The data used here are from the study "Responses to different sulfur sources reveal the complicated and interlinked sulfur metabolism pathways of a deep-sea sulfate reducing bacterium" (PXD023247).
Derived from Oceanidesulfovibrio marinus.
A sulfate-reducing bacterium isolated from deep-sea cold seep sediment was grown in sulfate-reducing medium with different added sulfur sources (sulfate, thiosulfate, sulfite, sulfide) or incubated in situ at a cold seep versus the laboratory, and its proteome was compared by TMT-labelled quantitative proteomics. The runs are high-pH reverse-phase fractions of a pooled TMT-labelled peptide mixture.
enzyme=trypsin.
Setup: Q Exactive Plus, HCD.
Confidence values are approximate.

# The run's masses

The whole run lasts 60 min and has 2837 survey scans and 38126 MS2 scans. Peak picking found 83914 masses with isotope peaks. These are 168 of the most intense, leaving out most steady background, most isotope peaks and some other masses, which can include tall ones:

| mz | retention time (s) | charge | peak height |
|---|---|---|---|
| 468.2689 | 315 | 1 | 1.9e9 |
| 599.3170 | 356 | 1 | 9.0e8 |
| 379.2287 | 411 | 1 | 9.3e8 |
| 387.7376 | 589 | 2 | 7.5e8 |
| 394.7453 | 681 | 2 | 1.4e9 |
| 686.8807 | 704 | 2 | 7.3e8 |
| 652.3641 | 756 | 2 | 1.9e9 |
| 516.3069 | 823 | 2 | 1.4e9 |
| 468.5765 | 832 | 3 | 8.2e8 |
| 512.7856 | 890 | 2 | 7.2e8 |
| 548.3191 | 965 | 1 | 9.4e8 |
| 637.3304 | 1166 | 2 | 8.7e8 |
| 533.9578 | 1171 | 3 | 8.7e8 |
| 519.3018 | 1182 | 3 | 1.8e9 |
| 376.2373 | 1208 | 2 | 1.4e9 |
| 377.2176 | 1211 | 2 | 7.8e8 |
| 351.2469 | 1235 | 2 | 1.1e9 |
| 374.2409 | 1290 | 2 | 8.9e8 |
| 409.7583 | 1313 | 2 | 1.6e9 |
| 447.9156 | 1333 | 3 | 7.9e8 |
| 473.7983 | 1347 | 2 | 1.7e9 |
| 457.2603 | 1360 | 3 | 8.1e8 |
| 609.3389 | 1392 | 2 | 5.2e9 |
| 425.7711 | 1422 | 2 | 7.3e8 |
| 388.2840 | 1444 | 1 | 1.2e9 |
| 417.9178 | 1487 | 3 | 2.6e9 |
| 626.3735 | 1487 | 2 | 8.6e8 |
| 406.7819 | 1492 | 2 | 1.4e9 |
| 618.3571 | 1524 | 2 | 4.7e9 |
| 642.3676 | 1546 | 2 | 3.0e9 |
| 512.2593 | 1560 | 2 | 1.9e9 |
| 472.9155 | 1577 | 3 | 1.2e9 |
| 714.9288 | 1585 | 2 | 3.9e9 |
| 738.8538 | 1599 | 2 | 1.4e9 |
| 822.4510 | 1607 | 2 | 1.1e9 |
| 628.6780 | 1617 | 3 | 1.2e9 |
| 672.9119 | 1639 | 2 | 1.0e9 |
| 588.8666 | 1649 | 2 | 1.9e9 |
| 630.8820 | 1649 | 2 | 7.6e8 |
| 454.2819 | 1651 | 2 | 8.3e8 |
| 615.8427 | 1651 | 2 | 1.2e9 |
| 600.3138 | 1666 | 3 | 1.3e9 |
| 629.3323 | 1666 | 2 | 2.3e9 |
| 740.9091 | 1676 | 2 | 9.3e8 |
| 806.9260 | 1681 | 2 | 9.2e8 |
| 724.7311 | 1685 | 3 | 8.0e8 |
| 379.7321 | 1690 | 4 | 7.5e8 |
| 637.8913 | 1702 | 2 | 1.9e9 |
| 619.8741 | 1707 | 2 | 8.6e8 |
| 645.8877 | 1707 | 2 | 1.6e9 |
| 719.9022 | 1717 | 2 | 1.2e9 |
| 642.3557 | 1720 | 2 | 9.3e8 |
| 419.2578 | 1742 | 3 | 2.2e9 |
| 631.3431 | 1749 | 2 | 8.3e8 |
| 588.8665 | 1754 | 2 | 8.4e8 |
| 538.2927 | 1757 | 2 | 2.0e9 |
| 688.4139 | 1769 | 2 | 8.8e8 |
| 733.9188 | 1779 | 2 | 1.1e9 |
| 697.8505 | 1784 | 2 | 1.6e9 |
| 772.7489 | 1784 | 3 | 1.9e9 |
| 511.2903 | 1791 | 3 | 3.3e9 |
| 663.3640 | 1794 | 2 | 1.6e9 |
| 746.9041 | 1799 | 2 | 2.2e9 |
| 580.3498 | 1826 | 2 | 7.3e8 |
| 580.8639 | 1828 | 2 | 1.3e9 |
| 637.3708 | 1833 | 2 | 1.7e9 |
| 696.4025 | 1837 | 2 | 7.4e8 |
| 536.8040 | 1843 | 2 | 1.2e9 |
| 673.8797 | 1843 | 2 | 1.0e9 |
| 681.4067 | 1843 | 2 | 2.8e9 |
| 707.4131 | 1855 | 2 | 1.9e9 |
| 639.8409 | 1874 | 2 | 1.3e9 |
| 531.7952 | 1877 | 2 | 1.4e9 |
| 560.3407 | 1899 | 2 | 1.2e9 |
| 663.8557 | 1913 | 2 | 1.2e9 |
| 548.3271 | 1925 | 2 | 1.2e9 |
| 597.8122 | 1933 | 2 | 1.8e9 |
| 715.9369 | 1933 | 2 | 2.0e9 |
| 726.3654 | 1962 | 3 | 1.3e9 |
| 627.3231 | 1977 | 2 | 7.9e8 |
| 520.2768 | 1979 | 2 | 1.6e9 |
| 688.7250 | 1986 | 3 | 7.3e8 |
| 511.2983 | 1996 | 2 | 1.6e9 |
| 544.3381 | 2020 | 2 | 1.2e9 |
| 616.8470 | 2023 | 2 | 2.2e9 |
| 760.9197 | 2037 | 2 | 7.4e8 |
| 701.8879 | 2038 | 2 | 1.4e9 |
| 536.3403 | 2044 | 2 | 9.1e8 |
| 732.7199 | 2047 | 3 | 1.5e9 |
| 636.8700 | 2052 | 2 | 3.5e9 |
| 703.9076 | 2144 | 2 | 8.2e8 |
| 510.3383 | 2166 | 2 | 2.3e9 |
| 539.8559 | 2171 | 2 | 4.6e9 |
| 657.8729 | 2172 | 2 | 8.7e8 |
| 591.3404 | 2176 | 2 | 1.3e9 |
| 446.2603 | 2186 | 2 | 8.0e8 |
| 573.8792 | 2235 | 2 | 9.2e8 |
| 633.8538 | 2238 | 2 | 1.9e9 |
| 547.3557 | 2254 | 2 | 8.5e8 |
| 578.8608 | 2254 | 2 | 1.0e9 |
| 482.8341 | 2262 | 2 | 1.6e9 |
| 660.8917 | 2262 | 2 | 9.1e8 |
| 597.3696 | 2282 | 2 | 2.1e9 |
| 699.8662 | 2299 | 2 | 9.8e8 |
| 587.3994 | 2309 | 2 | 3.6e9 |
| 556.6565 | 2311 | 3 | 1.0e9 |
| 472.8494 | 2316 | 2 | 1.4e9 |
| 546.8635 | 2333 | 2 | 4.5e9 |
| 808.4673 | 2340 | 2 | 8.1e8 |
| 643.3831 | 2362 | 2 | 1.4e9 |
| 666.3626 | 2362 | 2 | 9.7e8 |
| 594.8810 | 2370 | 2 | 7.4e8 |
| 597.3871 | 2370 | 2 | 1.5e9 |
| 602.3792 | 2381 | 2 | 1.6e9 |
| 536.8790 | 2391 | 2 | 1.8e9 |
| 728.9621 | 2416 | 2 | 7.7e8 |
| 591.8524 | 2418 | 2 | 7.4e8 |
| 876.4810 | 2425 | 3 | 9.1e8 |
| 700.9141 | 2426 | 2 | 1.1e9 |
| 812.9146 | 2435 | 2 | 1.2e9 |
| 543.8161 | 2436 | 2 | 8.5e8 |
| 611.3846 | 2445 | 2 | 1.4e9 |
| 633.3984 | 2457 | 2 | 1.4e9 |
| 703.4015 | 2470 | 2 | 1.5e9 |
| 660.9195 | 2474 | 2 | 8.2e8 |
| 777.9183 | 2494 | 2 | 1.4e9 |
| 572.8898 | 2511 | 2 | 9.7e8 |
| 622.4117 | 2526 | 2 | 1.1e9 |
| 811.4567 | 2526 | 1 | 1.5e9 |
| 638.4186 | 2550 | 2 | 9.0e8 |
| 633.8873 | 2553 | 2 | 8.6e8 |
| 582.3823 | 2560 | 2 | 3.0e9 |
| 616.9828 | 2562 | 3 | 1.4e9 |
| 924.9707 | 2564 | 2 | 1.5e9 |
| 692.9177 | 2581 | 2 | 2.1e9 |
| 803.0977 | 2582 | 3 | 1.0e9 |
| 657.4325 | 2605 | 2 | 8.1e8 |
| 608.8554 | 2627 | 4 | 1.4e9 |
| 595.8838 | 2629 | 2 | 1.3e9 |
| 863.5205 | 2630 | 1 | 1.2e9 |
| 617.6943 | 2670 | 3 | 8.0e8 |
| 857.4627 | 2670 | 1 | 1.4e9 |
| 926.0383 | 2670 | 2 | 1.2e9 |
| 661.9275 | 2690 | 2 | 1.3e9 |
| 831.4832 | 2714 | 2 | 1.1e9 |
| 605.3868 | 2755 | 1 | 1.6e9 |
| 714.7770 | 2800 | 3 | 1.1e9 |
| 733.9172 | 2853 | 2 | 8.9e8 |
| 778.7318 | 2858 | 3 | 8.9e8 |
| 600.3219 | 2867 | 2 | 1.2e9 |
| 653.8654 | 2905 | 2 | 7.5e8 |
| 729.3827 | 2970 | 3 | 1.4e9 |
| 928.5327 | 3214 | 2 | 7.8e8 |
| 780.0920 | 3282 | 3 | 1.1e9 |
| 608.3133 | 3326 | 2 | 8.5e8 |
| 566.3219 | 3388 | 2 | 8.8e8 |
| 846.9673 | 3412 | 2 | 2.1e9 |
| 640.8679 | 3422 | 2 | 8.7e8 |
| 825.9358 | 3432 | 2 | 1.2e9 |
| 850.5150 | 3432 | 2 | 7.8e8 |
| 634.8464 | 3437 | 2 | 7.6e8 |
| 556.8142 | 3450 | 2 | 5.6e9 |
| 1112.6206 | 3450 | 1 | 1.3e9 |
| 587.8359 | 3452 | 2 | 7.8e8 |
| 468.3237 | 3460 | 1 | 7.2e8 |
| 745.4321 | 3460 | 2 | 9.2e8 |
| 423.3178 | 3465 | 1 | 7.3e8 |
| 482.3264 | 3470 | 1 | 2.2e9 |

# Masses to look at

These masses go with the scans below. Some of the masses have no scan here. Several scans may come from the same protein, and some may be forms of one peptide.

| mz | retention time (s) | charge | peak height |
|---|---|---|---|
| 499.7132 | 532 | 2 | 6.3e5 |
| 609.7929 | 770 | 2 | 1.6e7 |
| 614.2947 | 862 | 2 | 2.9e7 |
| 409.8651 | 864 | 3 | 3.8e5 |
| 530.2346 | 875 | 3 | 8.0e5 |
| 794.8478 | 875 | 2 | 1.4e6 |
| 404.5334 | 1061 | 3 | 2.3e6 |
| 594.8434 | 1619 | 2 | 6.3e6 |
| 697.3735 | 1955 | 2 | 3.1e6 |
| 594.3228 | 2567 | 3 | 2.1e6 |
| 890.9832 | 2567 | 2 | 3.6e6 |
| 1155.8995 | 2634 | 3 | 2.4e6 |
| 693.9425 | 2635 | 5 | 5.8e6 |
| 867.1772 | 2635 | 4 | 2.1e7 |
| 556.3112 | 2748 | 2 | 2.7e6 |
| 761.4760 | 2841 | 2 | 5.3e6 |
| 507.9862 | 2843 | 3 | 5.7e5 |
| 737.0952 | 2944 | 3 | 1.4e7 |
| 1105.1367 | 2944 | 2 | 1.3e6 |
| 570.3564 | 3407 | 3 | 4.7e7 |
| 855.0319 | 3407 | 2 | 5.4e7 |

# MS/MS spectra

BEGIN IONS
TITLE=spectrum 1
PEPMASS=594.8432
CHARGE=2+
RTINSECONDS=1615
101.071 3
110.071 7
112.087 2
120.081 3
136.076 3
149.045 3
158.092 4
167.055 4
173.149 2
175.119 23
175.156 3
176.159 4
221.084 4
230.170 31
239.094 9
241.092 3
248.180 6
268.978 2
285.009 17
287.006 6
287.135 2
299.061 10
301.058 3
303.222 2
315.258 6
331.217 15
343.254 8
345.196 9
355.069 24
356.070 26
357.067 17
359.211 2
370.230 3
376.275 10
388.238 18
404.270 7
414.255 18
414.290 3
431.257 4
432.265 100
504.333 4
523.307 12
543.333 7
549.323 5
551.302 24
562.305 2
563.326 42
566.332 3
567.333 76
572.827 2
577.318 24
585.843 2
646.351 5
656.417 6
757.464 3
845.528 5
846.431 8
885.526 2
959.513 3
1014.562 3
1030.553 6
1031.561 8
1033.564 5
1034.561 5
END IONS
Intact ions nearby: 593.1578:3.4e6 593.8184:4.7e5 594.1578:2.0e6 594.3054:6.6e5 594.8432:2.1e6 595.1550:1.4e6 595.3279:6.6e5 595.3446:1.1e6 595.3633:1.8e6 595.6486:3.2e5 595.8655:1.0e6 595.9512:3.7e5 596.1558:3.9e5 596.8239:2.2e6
Annotation:
y1 175.12
y5 646.35
y7 846.43
b1 343.25
b2 414.29
b3 543.33
b4 656.42
b5 757.46
b6 885.53
b7 1014.56
y1-17 158.09
y2-17 287.14
a1 315.26
parent-18^2 585.84
imm. Q 101.07
imm. R-17 112.09
intact tag 230.17
Peptide matches:
  [TMT6plex]-IAELTQER: 0.85
Protein: Glycosyltransferase family 4 protein (E8L03_13000, A0ABX6NGP7)

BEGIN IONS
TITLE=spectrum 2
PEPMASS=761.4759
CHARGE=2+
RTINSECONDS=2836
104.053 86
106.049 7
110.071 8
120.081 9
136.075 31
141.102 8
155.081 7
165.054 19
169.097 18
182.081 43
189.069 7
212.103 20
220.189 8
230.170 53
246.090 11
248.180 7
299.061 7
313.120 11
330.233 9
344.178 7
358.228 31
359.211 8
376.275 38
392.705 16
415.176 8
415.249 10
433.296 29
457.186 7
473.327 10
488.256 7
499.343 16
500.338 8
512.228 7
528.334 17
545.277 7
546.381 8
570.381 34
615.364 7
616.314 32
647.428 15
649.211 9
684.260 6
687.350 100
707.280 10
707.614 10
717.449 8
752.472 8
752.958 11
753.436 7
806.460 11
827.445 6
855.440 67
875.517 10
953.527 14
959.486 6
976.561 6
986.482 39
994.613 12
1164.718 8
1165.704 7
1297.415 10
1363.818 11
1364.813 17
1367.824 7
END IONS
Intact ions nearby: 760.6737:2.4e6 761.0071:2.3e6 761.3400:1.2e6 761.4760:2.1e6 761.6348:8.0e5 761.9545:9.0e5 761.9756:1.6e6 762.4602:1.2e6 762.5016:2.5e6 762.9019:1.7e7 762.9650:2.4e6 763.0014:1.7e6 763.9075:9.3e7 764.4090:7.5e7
Annotation:
y1 376.28
y2 433.30
y3 546.38
y4 647.43
y7 994.61
y9 1164.72
b1 358.23
b2 415.25
b3 528.33
b4 615.36
b6 875.52
b7 976.56
a1 330.23
a3 500.34
parent-18^2 752.47
parent-17^2 752.96
imm. F 120.08
intact tag 230.17
Peptide matches:
  [TMT6plex]-QGISFITIGK[TMT6plex]: 0.99
Protein: Tol-pal system protein YbgF (ygbF, A0A6P1ZIG2)

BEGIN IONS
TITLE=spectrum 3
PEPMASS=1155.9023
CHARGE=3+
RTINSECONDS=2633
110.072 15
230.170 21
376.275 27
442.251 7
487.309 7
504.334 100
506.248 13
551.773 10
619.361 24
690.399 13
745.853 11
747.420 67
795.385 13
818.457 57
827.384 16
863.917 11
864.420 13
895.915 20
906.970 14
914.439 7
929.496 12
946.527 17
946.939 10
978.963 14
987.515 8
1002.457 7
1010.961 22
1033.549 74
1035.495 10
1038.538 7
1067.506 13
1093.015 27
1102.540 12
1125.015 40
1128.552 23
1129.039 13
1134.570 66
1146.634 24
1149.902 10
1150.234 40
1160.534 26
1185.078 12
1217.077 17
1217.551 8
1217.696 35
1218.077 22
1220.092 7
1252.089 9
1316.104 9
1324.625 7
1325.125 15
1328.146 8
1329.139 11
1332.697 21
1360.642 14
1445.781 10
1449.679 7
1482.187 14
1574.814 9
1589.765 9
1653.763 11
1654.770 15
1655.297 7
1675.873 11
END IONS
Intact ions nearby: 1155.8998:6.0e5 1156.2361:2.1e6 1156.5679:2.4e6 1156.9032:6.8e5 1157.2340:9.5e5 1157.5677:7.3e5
Annotation:
y1 376.28
y2 504.33
y3 619.36
y4 690.40
y5 747.42
y6 818.46
y8 1033.55
y9 1146.63
y11 1332.70
y12 1445.78
y13 1574.81
y14 1675.87
y15^2 906.97
b2 506.25
b6 987.52
b7 1102.54
b7^2 551.77
b10^2 745.85
b11 1653.76
b11^2 827.38
b12^2 895.92
b14^2 1010.96
b15^2 1067.51
b16^2 1125.02
b17^2 1160.53
b18^2 1217.08
b20^2 1324.63
y2-17 487.31
y7-17 929.50
b2-64 442.25
b7-64 1038.54
b11-64 1589.77
b19-17^2 1252.09
b20-17^2 1316.10
parent-64^3 1134.57
parent-18^3 1149.90
parent-17^3 1150.23
imm. H 110.07
intact tag 230.17
b20^2 iso1 1325.13
b11 iso1 1654.77
Peptide matches:
  [TMT6plex]-M[Oxidation]EPLRDDMWAYHTELDALSQAGADQK[TMT6plex]: 0.99
Protein: Periplasmic heavy metal sensor (E8L03_14765, A0ABX6NHL0)

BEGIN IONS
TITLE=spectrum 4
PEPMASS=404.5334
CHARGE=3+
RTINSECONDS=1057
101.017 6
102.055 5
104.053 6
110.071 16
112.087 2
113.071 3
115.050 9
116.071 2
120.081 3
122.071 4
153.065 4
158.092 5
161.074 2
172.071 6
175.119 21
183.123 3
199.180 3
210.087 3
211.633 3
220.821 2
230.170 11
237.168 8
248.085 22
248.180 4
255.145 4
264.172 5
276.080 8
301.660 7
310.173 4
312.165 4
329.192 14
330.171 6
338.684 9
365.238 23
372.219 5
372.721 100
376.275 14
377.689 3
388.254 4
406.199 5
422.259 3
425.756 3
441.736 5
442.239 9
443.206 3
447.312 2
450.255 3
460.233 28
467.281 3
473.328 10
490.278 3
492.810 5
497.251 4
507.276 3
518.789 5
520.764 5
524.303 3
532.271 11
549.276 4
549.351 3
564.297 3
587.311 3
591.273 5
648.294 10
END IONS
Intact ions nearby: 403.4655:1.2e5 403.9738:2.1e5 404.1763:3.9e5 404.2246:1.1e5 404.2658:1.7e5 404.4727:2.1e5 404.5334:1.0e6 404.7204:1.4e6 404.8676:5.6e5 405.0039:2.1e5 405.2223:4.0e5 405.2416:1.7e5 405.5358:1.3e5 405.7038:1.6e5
Annotation:
y1 175.12
y3 329.19
y4 460.23
y5 591.27
y6 648.29
b4 564.30
y1-17 158.09
y2-17 255.15
y3-17 312.17
y4-17 443.21
imm. M 104.05
imm. R-17 112.09
intact tag 230.17
Peptide matches:
  [TMT6plex]-GGGYGMMGPR: 0.99
Protein: Periplasmic heavy metal sensor (E8L03_14765, A0ABX6NHL0)

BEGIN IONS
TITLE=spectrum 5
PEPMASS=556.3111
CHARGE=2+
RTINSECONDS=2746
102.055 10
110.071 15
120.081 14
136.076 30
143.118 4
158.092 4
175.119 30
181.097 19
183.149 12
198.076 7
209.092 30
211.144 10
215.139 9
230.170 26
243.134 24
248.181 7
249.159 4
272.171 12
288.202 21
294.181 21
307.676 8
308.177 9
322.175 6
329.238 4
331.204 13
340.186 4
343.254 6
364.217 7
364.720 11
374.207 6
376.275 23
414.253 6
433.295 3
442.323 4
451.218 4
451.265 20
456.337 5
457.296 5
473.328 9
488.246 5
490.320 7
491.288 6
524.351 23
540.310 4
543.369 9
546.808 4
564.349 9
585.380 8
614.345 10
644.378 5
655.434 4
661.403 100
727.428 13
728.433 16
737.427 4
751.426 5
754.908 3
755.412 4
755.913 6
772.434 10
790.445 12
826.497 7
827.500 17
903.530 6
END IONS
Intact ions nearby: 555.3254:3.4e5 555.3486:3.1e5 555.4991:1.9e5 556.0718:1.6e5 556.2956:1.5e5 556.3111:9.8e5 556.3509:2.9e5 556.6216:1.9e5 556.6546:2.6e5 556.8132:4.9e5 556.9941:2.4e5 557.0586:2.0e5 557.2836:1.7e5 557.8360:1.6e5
Annotation: -
Peptide matches: no peptide assigned

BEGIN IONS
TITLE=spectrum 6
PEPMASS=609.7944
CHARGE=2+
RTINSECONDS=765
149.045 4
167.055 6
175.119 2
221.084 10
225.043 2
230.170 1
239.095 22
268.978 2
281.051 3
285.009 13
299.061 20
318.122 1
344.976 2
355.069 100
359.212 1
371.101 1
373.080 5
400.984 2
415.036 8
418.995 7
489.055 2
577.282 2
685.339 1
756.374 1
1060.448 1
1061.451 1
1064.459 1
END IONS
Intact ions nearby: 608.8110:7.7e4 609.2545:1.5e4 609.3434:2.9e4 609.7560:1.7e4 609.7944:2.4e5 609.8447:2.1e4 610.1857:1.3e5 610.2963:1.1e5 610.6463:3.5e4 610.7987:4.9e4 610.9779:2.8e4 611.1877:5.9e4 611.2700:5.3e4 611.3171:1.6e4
Annotation:
y1 175.12
b1 359.21
b3 685.34
b4 756.37
y2-17 318.12
intact tag 230.17
Peptide matches:
  [TMT6plex]-EYYAQC[Carbamidomethyl]R: 0.90
Protein: Glycosyltransferase family 4 protein (E8L03_13000, A0ABX6NGP7)

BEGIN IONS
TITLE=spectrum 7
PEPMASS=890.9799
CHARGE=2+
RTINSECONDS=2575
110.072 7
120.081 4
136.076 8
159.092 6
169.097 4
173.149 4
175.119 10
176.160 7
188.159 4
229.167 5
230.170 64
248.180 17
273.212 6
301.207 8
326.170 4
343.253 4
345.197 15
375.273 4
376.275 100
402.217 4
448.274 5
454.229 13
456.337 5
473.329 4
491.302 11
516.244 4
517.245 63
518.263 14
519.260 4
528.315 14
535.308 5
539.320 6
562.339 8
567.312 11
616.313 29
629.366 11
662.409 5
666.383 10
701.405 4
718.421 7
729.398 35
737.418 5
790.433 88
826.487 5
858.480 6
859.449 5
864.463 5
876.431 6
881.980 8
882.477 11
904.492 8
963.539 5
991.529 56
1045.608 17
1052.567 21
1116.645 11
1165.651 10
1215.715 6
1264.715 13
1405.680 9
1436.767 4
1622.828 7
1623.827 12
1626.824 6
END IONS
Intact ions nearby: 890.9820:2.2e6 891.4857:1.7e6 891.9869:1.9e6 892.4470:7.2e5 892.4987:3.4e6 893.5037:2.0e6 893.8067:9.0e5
Annotation:
y1 376.28
y2 491.30
y3 562.34
y5 790.43
y7 1052.57
y8 1165.65
y9 1264.72
y11 1436.77
b1 345.20
b2 402.22
b3 517.25
b4 616.31
b5 729.40
b7 991.53
b11 1405.68
a5 701.41
a7 963.54
parent-18^2 881.98
imm. Y 136.08
intact tag 230.17
parent-18^2 iso1 882.48
Peptide matches:
  [TMT6plex]-DGDVIYVPMADK[TMT6plex]: 0.99
Protein: Polysaccharide export outer membrane protein (E8L03_20180, A0ABX6NK97)

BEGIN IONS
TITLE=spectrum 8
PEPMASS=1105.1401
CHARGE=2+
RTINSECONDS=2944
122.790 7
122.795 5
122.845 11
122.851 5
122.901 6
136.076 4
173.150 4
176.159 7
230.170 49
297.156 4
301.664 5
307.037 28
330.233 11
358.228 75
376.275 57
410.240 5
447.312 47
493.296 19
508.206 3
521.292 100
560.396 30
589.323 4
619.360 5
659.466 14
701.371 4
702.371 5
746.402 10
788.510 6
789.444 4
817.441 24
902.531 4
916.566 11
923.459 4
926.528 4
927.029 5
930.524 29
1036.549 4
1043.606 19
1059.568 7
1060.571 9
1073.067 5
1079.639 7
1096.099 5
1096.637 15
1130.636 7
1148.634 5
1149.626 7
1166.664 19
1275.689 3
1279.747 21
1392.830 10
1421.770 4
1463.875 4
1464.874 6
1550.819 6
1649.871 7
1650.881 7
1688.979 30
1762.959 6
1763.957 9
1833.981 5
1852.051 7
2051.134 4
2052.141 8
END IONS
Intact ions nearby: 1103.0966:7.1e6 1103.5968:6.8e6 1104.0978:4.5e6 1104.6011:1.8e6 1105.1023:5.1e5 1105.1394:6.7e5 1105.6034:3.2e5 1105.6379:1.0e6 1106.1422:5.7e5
Annotation:
y1 376.28
y2 447.31
y3 560.40
y4 659.47
y5 788.51
y6 916.57
y7 1079.64
y8 1166.66
y9 1279.75
y10 1392.83
y11 1463.88
y13 1688.98
y14 1852.05
y14^2 926.53
b1 358.23
b2 521.29
b4 746.40
b5 817.44
b6 930.52
b7 1043.61
b8 1130.64
b10 1421.77
b11 1550.82
b12 1649.87
b13 1762.96
b14 1833.98
y8-17 1149.63
b9-18 1275.69
a1 330.23
a2 493.30
a5 789.44
a6 902.53
parent-17^2 1096.64
PQA internal 297.16
PQAI internal 410.24
SYQE internal 508.21
imm. Y 136.08
intact tag 230.17
y14^2 iso1 927.03
y11 iso1 1464.87
b12 iso1 1650.88
b13 iso1 1763.96
Peptide matches:
  [TMT6plex]-QYPQAILSYQEVIAK[TMT6plex]: 0.99
Protein: Tol-pal system protein YbgF (ygbF, A0A6P1ZIG2)

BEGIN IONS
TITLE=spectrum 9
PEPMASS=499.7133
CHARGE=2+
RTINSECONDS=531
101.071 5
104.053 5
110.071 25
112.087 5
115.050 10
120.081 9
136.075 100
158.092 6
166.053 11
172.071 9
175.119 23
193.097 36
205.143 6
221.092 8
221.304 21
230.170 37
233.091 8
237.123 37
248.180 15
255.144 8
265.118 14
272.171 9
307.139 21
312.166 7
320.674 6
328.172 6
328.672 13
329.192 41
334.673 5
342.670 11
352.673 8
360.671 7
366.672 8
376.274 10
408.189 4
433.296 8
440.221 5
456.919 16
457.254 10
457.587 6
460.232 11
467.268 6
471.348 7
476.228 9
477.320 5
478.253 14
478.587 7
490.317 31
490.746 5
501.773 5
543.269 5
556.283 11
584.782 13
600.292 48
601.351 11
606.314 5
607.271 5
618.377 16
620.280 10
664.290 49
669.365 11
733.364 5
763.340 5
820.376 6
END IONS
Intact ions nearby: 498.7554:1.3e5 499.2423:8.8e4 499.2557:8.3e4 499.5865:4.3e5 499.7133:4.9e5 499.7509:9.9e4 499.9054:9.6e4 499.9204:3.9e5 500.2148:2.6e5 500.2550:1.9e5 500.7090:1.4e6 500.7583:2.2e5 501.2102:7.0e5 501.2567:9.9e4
Against scan 4, the neutral mass is about 213.17 Da lighter. Recurring here: that scan's y1, y3 and y4.
Annotation:
y1 175.12
y2 272.17
y3 329.19
y4 460.23
y5 607.27
y6 664.29
b2 115.05
b3 172.07
y1-17 158.09
y2-17 255.14
y3-17 312.17
y5-64 543.27
y6-64 600.29
y8-64 820.38
imm. M 104.05
imm. R-17 112.09
imm. Y 136.08
Peptide matches:
  GGGYGM[Oxidation]MGPR: 0.55
  GGGYGMM[Oxidation]GPR: 0.40
The peaks do not settle the modification site.
Protein: Periplasmic heavy metal sensor (E8L03_14765, A0ABX6NHL0)

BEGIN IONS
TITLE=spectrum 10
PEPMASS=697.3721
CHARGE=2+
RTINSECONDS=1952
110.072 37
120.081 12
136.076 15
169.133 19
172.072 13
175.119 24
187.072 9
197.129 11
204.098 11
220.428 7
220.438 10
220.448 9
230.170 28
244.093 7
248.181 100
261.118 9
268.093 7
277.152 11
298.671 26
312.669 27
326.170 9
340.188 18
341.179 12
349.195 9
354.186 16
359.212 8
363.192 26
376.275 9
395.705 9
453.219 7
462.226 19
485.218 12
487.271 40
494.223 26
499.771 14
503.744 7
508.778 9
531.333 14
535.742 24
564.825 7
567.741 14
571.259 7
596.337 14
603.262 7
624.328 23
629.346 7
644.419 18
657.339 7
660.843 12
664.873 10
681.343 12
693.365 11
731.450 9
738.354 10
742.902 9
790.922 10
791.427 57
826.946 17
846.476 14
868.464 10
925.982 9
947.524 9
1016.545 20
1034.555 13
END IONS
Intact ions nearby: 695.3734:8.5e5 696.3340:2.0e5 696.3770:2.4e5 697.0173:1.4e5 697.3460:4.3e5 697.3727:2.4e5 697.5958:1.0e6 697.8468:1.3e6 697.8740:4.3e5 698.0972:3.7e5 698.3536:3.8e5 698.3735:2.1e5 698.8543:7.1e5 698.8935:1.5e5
Annotation:
y2 204.10
y3 261.12
b3 531.33
b4 644.42
b5 731.45
b6 846.48
b7 947.52
b8 1034.56
y2-17 187.07
y3-17 244.09
b8-18 1016.55
intact tag 230.17
Peptide matches:
  [TMT6plex]-SITISDTSVGNA: 0.90
Protein: Methyltransferase type 11 (DQK91_11365, A0A6P1ZGP1)

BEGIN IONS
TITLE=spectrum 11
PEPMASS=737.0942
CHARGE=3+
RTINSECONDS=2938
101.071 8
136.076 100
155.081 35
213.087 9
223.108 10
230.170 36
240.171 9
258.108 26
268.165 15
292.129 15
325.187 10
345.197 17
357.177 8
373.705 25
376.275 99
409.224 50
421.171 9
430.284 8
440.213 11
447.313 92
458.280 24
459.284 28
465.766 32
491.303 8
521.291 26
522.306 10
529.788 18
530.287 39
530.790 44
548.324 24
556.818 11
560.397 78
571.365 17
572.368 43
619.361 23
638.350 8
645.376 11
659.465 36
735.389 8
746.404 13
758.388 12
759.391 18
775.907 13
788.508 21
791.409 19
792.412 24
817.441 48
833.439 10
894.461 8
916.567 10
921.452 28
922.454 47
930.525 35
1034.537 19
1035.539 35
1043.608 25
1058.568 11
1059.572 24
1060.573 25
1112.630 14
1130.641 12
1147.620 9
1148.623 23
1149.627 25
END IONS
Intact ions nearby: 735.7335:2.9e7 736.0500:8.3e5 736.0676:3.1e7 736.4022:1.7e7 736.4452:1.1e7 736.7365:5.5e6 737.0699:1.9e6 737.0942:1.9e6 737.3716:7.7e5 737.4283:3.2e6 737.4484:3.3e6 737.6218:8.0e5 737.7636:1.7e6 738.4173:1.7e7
The same neutral mass as scan 8, in a different charge state and at about the same time. Shared peaks include scan 8's b7, b8, y1, y2, y3, y4, y5 and y6.
Annotation:
y1 376.28
y2 447.31
y3 560.40
y4 659.47
y5 788.51
y6 916.57
b2 521.29
b4 746.40
b5 817.44
b6 930.53
b7 1043.61
b8 1130.64
y2-17 430.28
y8-17 1149.63
b8-18 1112.63
QEV internal 357.18
YQE internal 421.17
imm. Q 101.07
imm. Y 136.08
intact tag 230.17
Peptide matches:
  [TMT6plex]-QYPQAILSYQEVIAK[TMT6plex]: 0.99
Protein: Tol-pal system protein YbgF (ygbF, A0A6P1ZIG2)

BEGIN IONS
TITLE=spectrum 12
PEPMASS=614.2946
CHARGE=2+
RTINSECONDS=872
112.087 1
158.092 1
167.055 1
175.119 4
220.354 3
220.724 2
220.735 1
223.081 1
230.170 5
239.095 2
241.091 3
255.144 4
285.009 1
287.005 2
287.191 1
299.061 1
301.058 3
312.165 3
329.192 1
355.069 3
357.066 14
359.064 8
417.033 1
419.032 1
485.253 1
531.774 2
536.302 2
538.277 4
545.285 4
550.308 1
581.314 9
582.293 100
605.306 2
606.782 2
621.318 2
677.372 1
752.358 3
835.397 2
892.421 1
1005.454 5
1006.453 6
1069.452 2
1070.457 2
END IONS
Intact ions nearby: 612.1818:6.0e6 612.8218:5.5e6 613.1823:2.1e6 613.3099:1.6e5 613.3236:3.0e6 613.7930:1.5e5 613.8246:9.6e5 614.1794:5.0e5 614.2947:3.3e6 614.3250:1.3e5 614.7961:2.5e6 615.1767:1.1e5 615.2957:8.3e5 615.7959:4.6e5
Annotation:
y1 175.12
y3 329.19
b1 287.19
b5 621.32
b6 752.36
y1-17 158.09
y2-17 255.14
y3-17 312.17
b7-64 835.40
b8-64 892.42
parent-64^2 582.29
imm. R-17 112.09
intact tag 230.17
Peptide matches:
  [TMT6plex]-GGGYGMM[Oxidation]GPR: 0.85
Protein: Periplasmic heavy metal sensor (E8L03_14765, A0ABX6NHL0)

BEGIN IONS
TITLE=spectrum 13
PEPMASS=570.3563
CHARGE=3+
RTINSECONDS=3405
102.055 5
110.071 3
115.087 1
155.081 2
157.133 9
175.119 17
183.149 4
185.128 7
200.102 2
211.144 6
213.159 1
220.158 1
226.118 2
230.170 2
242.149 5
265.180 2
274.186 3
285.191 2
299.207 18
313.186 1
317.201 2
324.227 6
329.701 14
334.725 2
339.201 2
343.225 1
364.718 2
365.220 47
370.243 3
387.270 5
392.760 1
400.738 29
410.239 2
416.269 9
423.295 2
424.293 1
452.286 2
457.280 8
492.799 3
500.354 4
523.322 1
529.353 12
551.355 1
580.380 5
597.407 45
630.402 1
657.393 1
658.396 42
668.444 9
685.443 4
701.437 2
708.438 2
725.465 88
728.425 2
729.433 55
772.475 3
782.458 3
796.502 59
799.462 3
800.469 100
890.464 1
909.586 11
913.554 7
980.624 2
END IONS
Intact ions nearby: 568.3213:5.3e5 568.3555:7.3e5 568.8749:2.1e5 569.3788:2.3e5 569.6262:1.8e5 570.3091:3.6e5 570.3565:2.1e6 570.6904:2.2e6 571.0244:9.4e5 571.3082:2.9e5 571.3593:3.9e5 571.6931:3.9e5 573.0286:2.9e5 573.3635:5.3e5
Annotation:
y1 175.12
y2 274.19
y3 387.27
y4 500.35
y5 597.41
y5^2 299.21
y6 668.44
y6^2 334.73
y7 725.47
y8 796.50
y9 909.59
y10 980.62
b1 317.20
b2 416.27
b3 529.35
b4 658.40
b5 729.43
b6 800.47
b7 913.55
y3-17 370.24
y5-17 580.38
y7-17 708.44
b6-18 782.46
a4 630.40
a5 701.44
a6 772.48
AI-28 internal 157.13
PL-28 internal 183.15
AI internal 185.13
AGA internal 200.10
PL internal 211.14
VI internal 213.16
GAP internal 226.12
IAG internal 242.15
AIAG internal 313.19
PLL internal 324.23
GAPL internal 339.20
PLLV internal 423.30
imm. E 102.06
intact tag 230.17
Peptide matches:
  [TMT6plex]-SVIEAAIAGAPLLVR: 0.99
Protein: Glycosyltransferase family 4 protein (E8L03_13000, A0ABX6NGP7)

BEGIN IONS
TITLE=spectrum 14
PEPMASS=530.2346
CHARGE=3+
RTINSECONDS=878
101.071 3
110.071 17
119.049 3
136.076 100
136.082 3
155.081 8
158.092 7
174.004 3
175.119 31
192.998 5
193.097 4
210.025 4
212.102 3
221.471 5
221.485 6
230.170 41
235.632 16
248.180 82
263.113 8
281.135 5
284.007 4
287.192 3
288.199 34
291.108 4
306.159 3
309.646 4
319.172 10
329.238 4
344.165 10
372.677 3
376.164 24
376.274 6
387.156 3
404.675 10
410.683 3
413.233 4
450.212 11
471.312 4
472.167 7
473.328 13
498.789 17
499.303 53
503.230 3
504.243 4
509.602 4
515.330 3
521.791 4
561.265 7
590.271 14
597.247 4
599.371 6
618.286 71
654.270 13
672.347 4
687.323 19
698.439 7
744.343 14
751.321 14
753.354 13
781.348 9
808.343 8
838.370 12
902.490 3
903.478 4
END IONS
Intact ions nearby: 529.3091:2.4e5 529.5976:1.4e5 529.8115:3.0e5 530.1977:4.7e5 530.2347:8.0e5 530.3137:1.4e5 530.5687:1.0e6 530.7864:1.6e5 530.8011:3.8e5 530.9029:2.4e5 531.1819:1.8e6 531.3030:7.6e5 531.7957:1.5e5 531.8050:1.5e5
Annotation:
y1 175.12
y3 319.17
y4 450.21
y5 597.25
y6 654.27
y7 751.32
y7^2 376.16
y8 808.34
y8^2 404.68
b1 287.19
b3 504.24
b4 561.27
b5 618.29
b6 781.35
b7 838.37
y1-17 158.09
y6-64 590.27
y7-64 687.32
y7-64^2 344.17
y8-64 744.34
y8-64^2 372.68
a6 753.35
GP internal 155.08
GPG internal 212.10
imm. Y 136.08
intact tag 230.17
Peptide matches:
  [TMT6plex]-GGC[Carbamidomethyl]GGYGPGM[Oxidation]MGSR: 0.90
  [TMT6plex]-GGC[Carbamidomethyl]GGYGPGMM[Oxidation]GSR: 0.05
The peaks do not settle the modification site.
Protein: Periplasmic heavy metal sensor (E8L03_14765, A0ABX6NHL0)

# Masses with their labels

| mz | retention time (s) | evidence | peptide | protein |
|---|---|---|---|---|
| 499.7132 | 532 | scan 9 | GGGYGM[Oxidation]MGPR (site uncertain) | Periplasmic heavy metal sensor (A0ABX6NHL0) |
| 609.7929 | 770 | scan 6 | [TMT6plex]-EYYAQC[Carbamidomethyl]R | Glycosyltransferase family 4 protein (A0ABX6NGP7) |
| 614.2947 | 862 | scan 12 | [TMT6plex]-GGGYGMM[Oxidation]GPR | Periplasmic heavy metal sensor (A0ABX6NHL0) |
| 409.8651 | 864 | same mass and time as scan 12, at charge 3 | [TMT6plex]-GGGYGMM[Oxidation]GPR | Periplasmic heavy metal sensor (A0ABX6NHL0) |
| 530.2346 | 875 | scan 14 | [TMT6plex]-GGC[Carbamidomethyl]GGYGPGM[Oxidation]MGSR (site uncertain) | Periplasmic heavy metal sensor (A0ABX6NHL0) |
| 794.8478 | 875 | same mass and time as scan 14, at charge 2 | [TMT6plex]-GGC[Carbamidomethyl]GGYGPGM[Oxidation]MGSR (site uncertain) | Periplasmic heavy metal sensor (A0ABX6NHL0) |
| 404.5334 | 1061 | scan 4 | [TMT6plex]-GGGYGMMGPR | Periplasmic heavy metal sensor (A0ABX6NHL0) |
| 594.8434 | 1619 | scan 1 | [TMT6plex]-IAELTQER | Glycosyltransferase family 4 protein (A0ABX6NGP7) |
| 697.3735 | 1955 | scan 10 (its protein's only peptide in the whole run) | [TMT6plex]-SITISDTSVGNA | Methyltransferase type 11 (A0A6P1ZGP1) (rests on one peptide) |
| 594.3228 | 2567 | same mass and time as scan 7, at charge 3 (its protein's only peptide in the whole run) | [TMT6plex]-DGDVIYVPMADK[TMT6plex] | Polysaccharide export outer membrane protein (A0ABX6NK97) (rests on one peptide) |
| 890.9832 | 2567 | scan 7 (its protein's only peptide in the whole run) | [TMT6plex]-DGDVIYVPMADK[TMT6plex] | Polysaccharide export outer membrane protein (A0ABX6NK97) (rests on one peptide) |
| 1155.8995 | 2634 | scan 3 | [TMT6plex]-M[Oxidation]EPLRDDMWAYHTELDALSQAGADQK[TMT6plex] | Periplasmic heavy metal sensor (A0ABX6NHL0) |
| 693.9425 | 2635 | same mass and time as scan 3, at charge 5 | [TMT6plex]-M[Oxidation]EPLRDDMWAYHTELDALSQAGADQK[TMT6plex] | Periplasmic heavy metal sensor (A0ABX6NHL0) |
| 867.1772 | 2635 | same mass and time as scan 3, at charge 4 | [TMT6plex]-M[Oxidation]EPLRDDMWAYHTELDALSQAGADQK[TMT6plex] | Periplasmic heavy metal sensor (A0ABX6NHL0) |
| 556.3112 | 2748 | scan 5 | no label | - |
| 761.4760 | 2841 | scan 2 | [TMT6plex]-QGISFITIGK[TMT6plex] | ygbF |
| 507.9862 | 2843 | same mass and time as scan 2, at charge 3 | [TMT6plex]-QGISFITIGK[TMT6plex] | ygbF |
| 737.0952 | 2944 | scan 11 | [TMT6plex]-QYPQAILSYQEVIAK[TMT6plex] | ygbF |
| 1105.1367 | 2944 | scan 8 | [TMT6plex]-QYPQAILSYQEVIAK[TMT6plex] | ygbF |
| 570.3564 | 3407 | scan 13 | [TMT6plex]-SVIEAAIAGAPLLVR | Glycosyltransferase family 4 protein (A0ABX6NGP7) |
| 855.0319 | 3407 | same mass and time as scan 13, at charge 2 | [TMT6plex]-SVIEAAIAGAPLLVR | Glycosyltransferase family 4 protein (A0ABX6NGP7) |

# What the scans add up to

- Scans 1, 6 and 13: 3 peptides of Glycosyltransferase family 4 protein (E8L03_13000, A0ABX6NGP7). These scans cover residues 197-203, 244-258 and 319-326 of its 326 residues.
- Scans 2, 8 and 11: 2 peptides of Tol-pal system protein YbgF (ygbF, A0A6P1ZIG2). These scans cover residues 202-216 and 230-239 of its 271 residues.
- Scans 3, 4, 9, 12 and 14: 3 peptides of Periplasmic heavy metal sensor (E8L03_14765, A0ABX6NHL0). These scans cover residues 67-92, 146-159 and 172-181 of its 195 residues.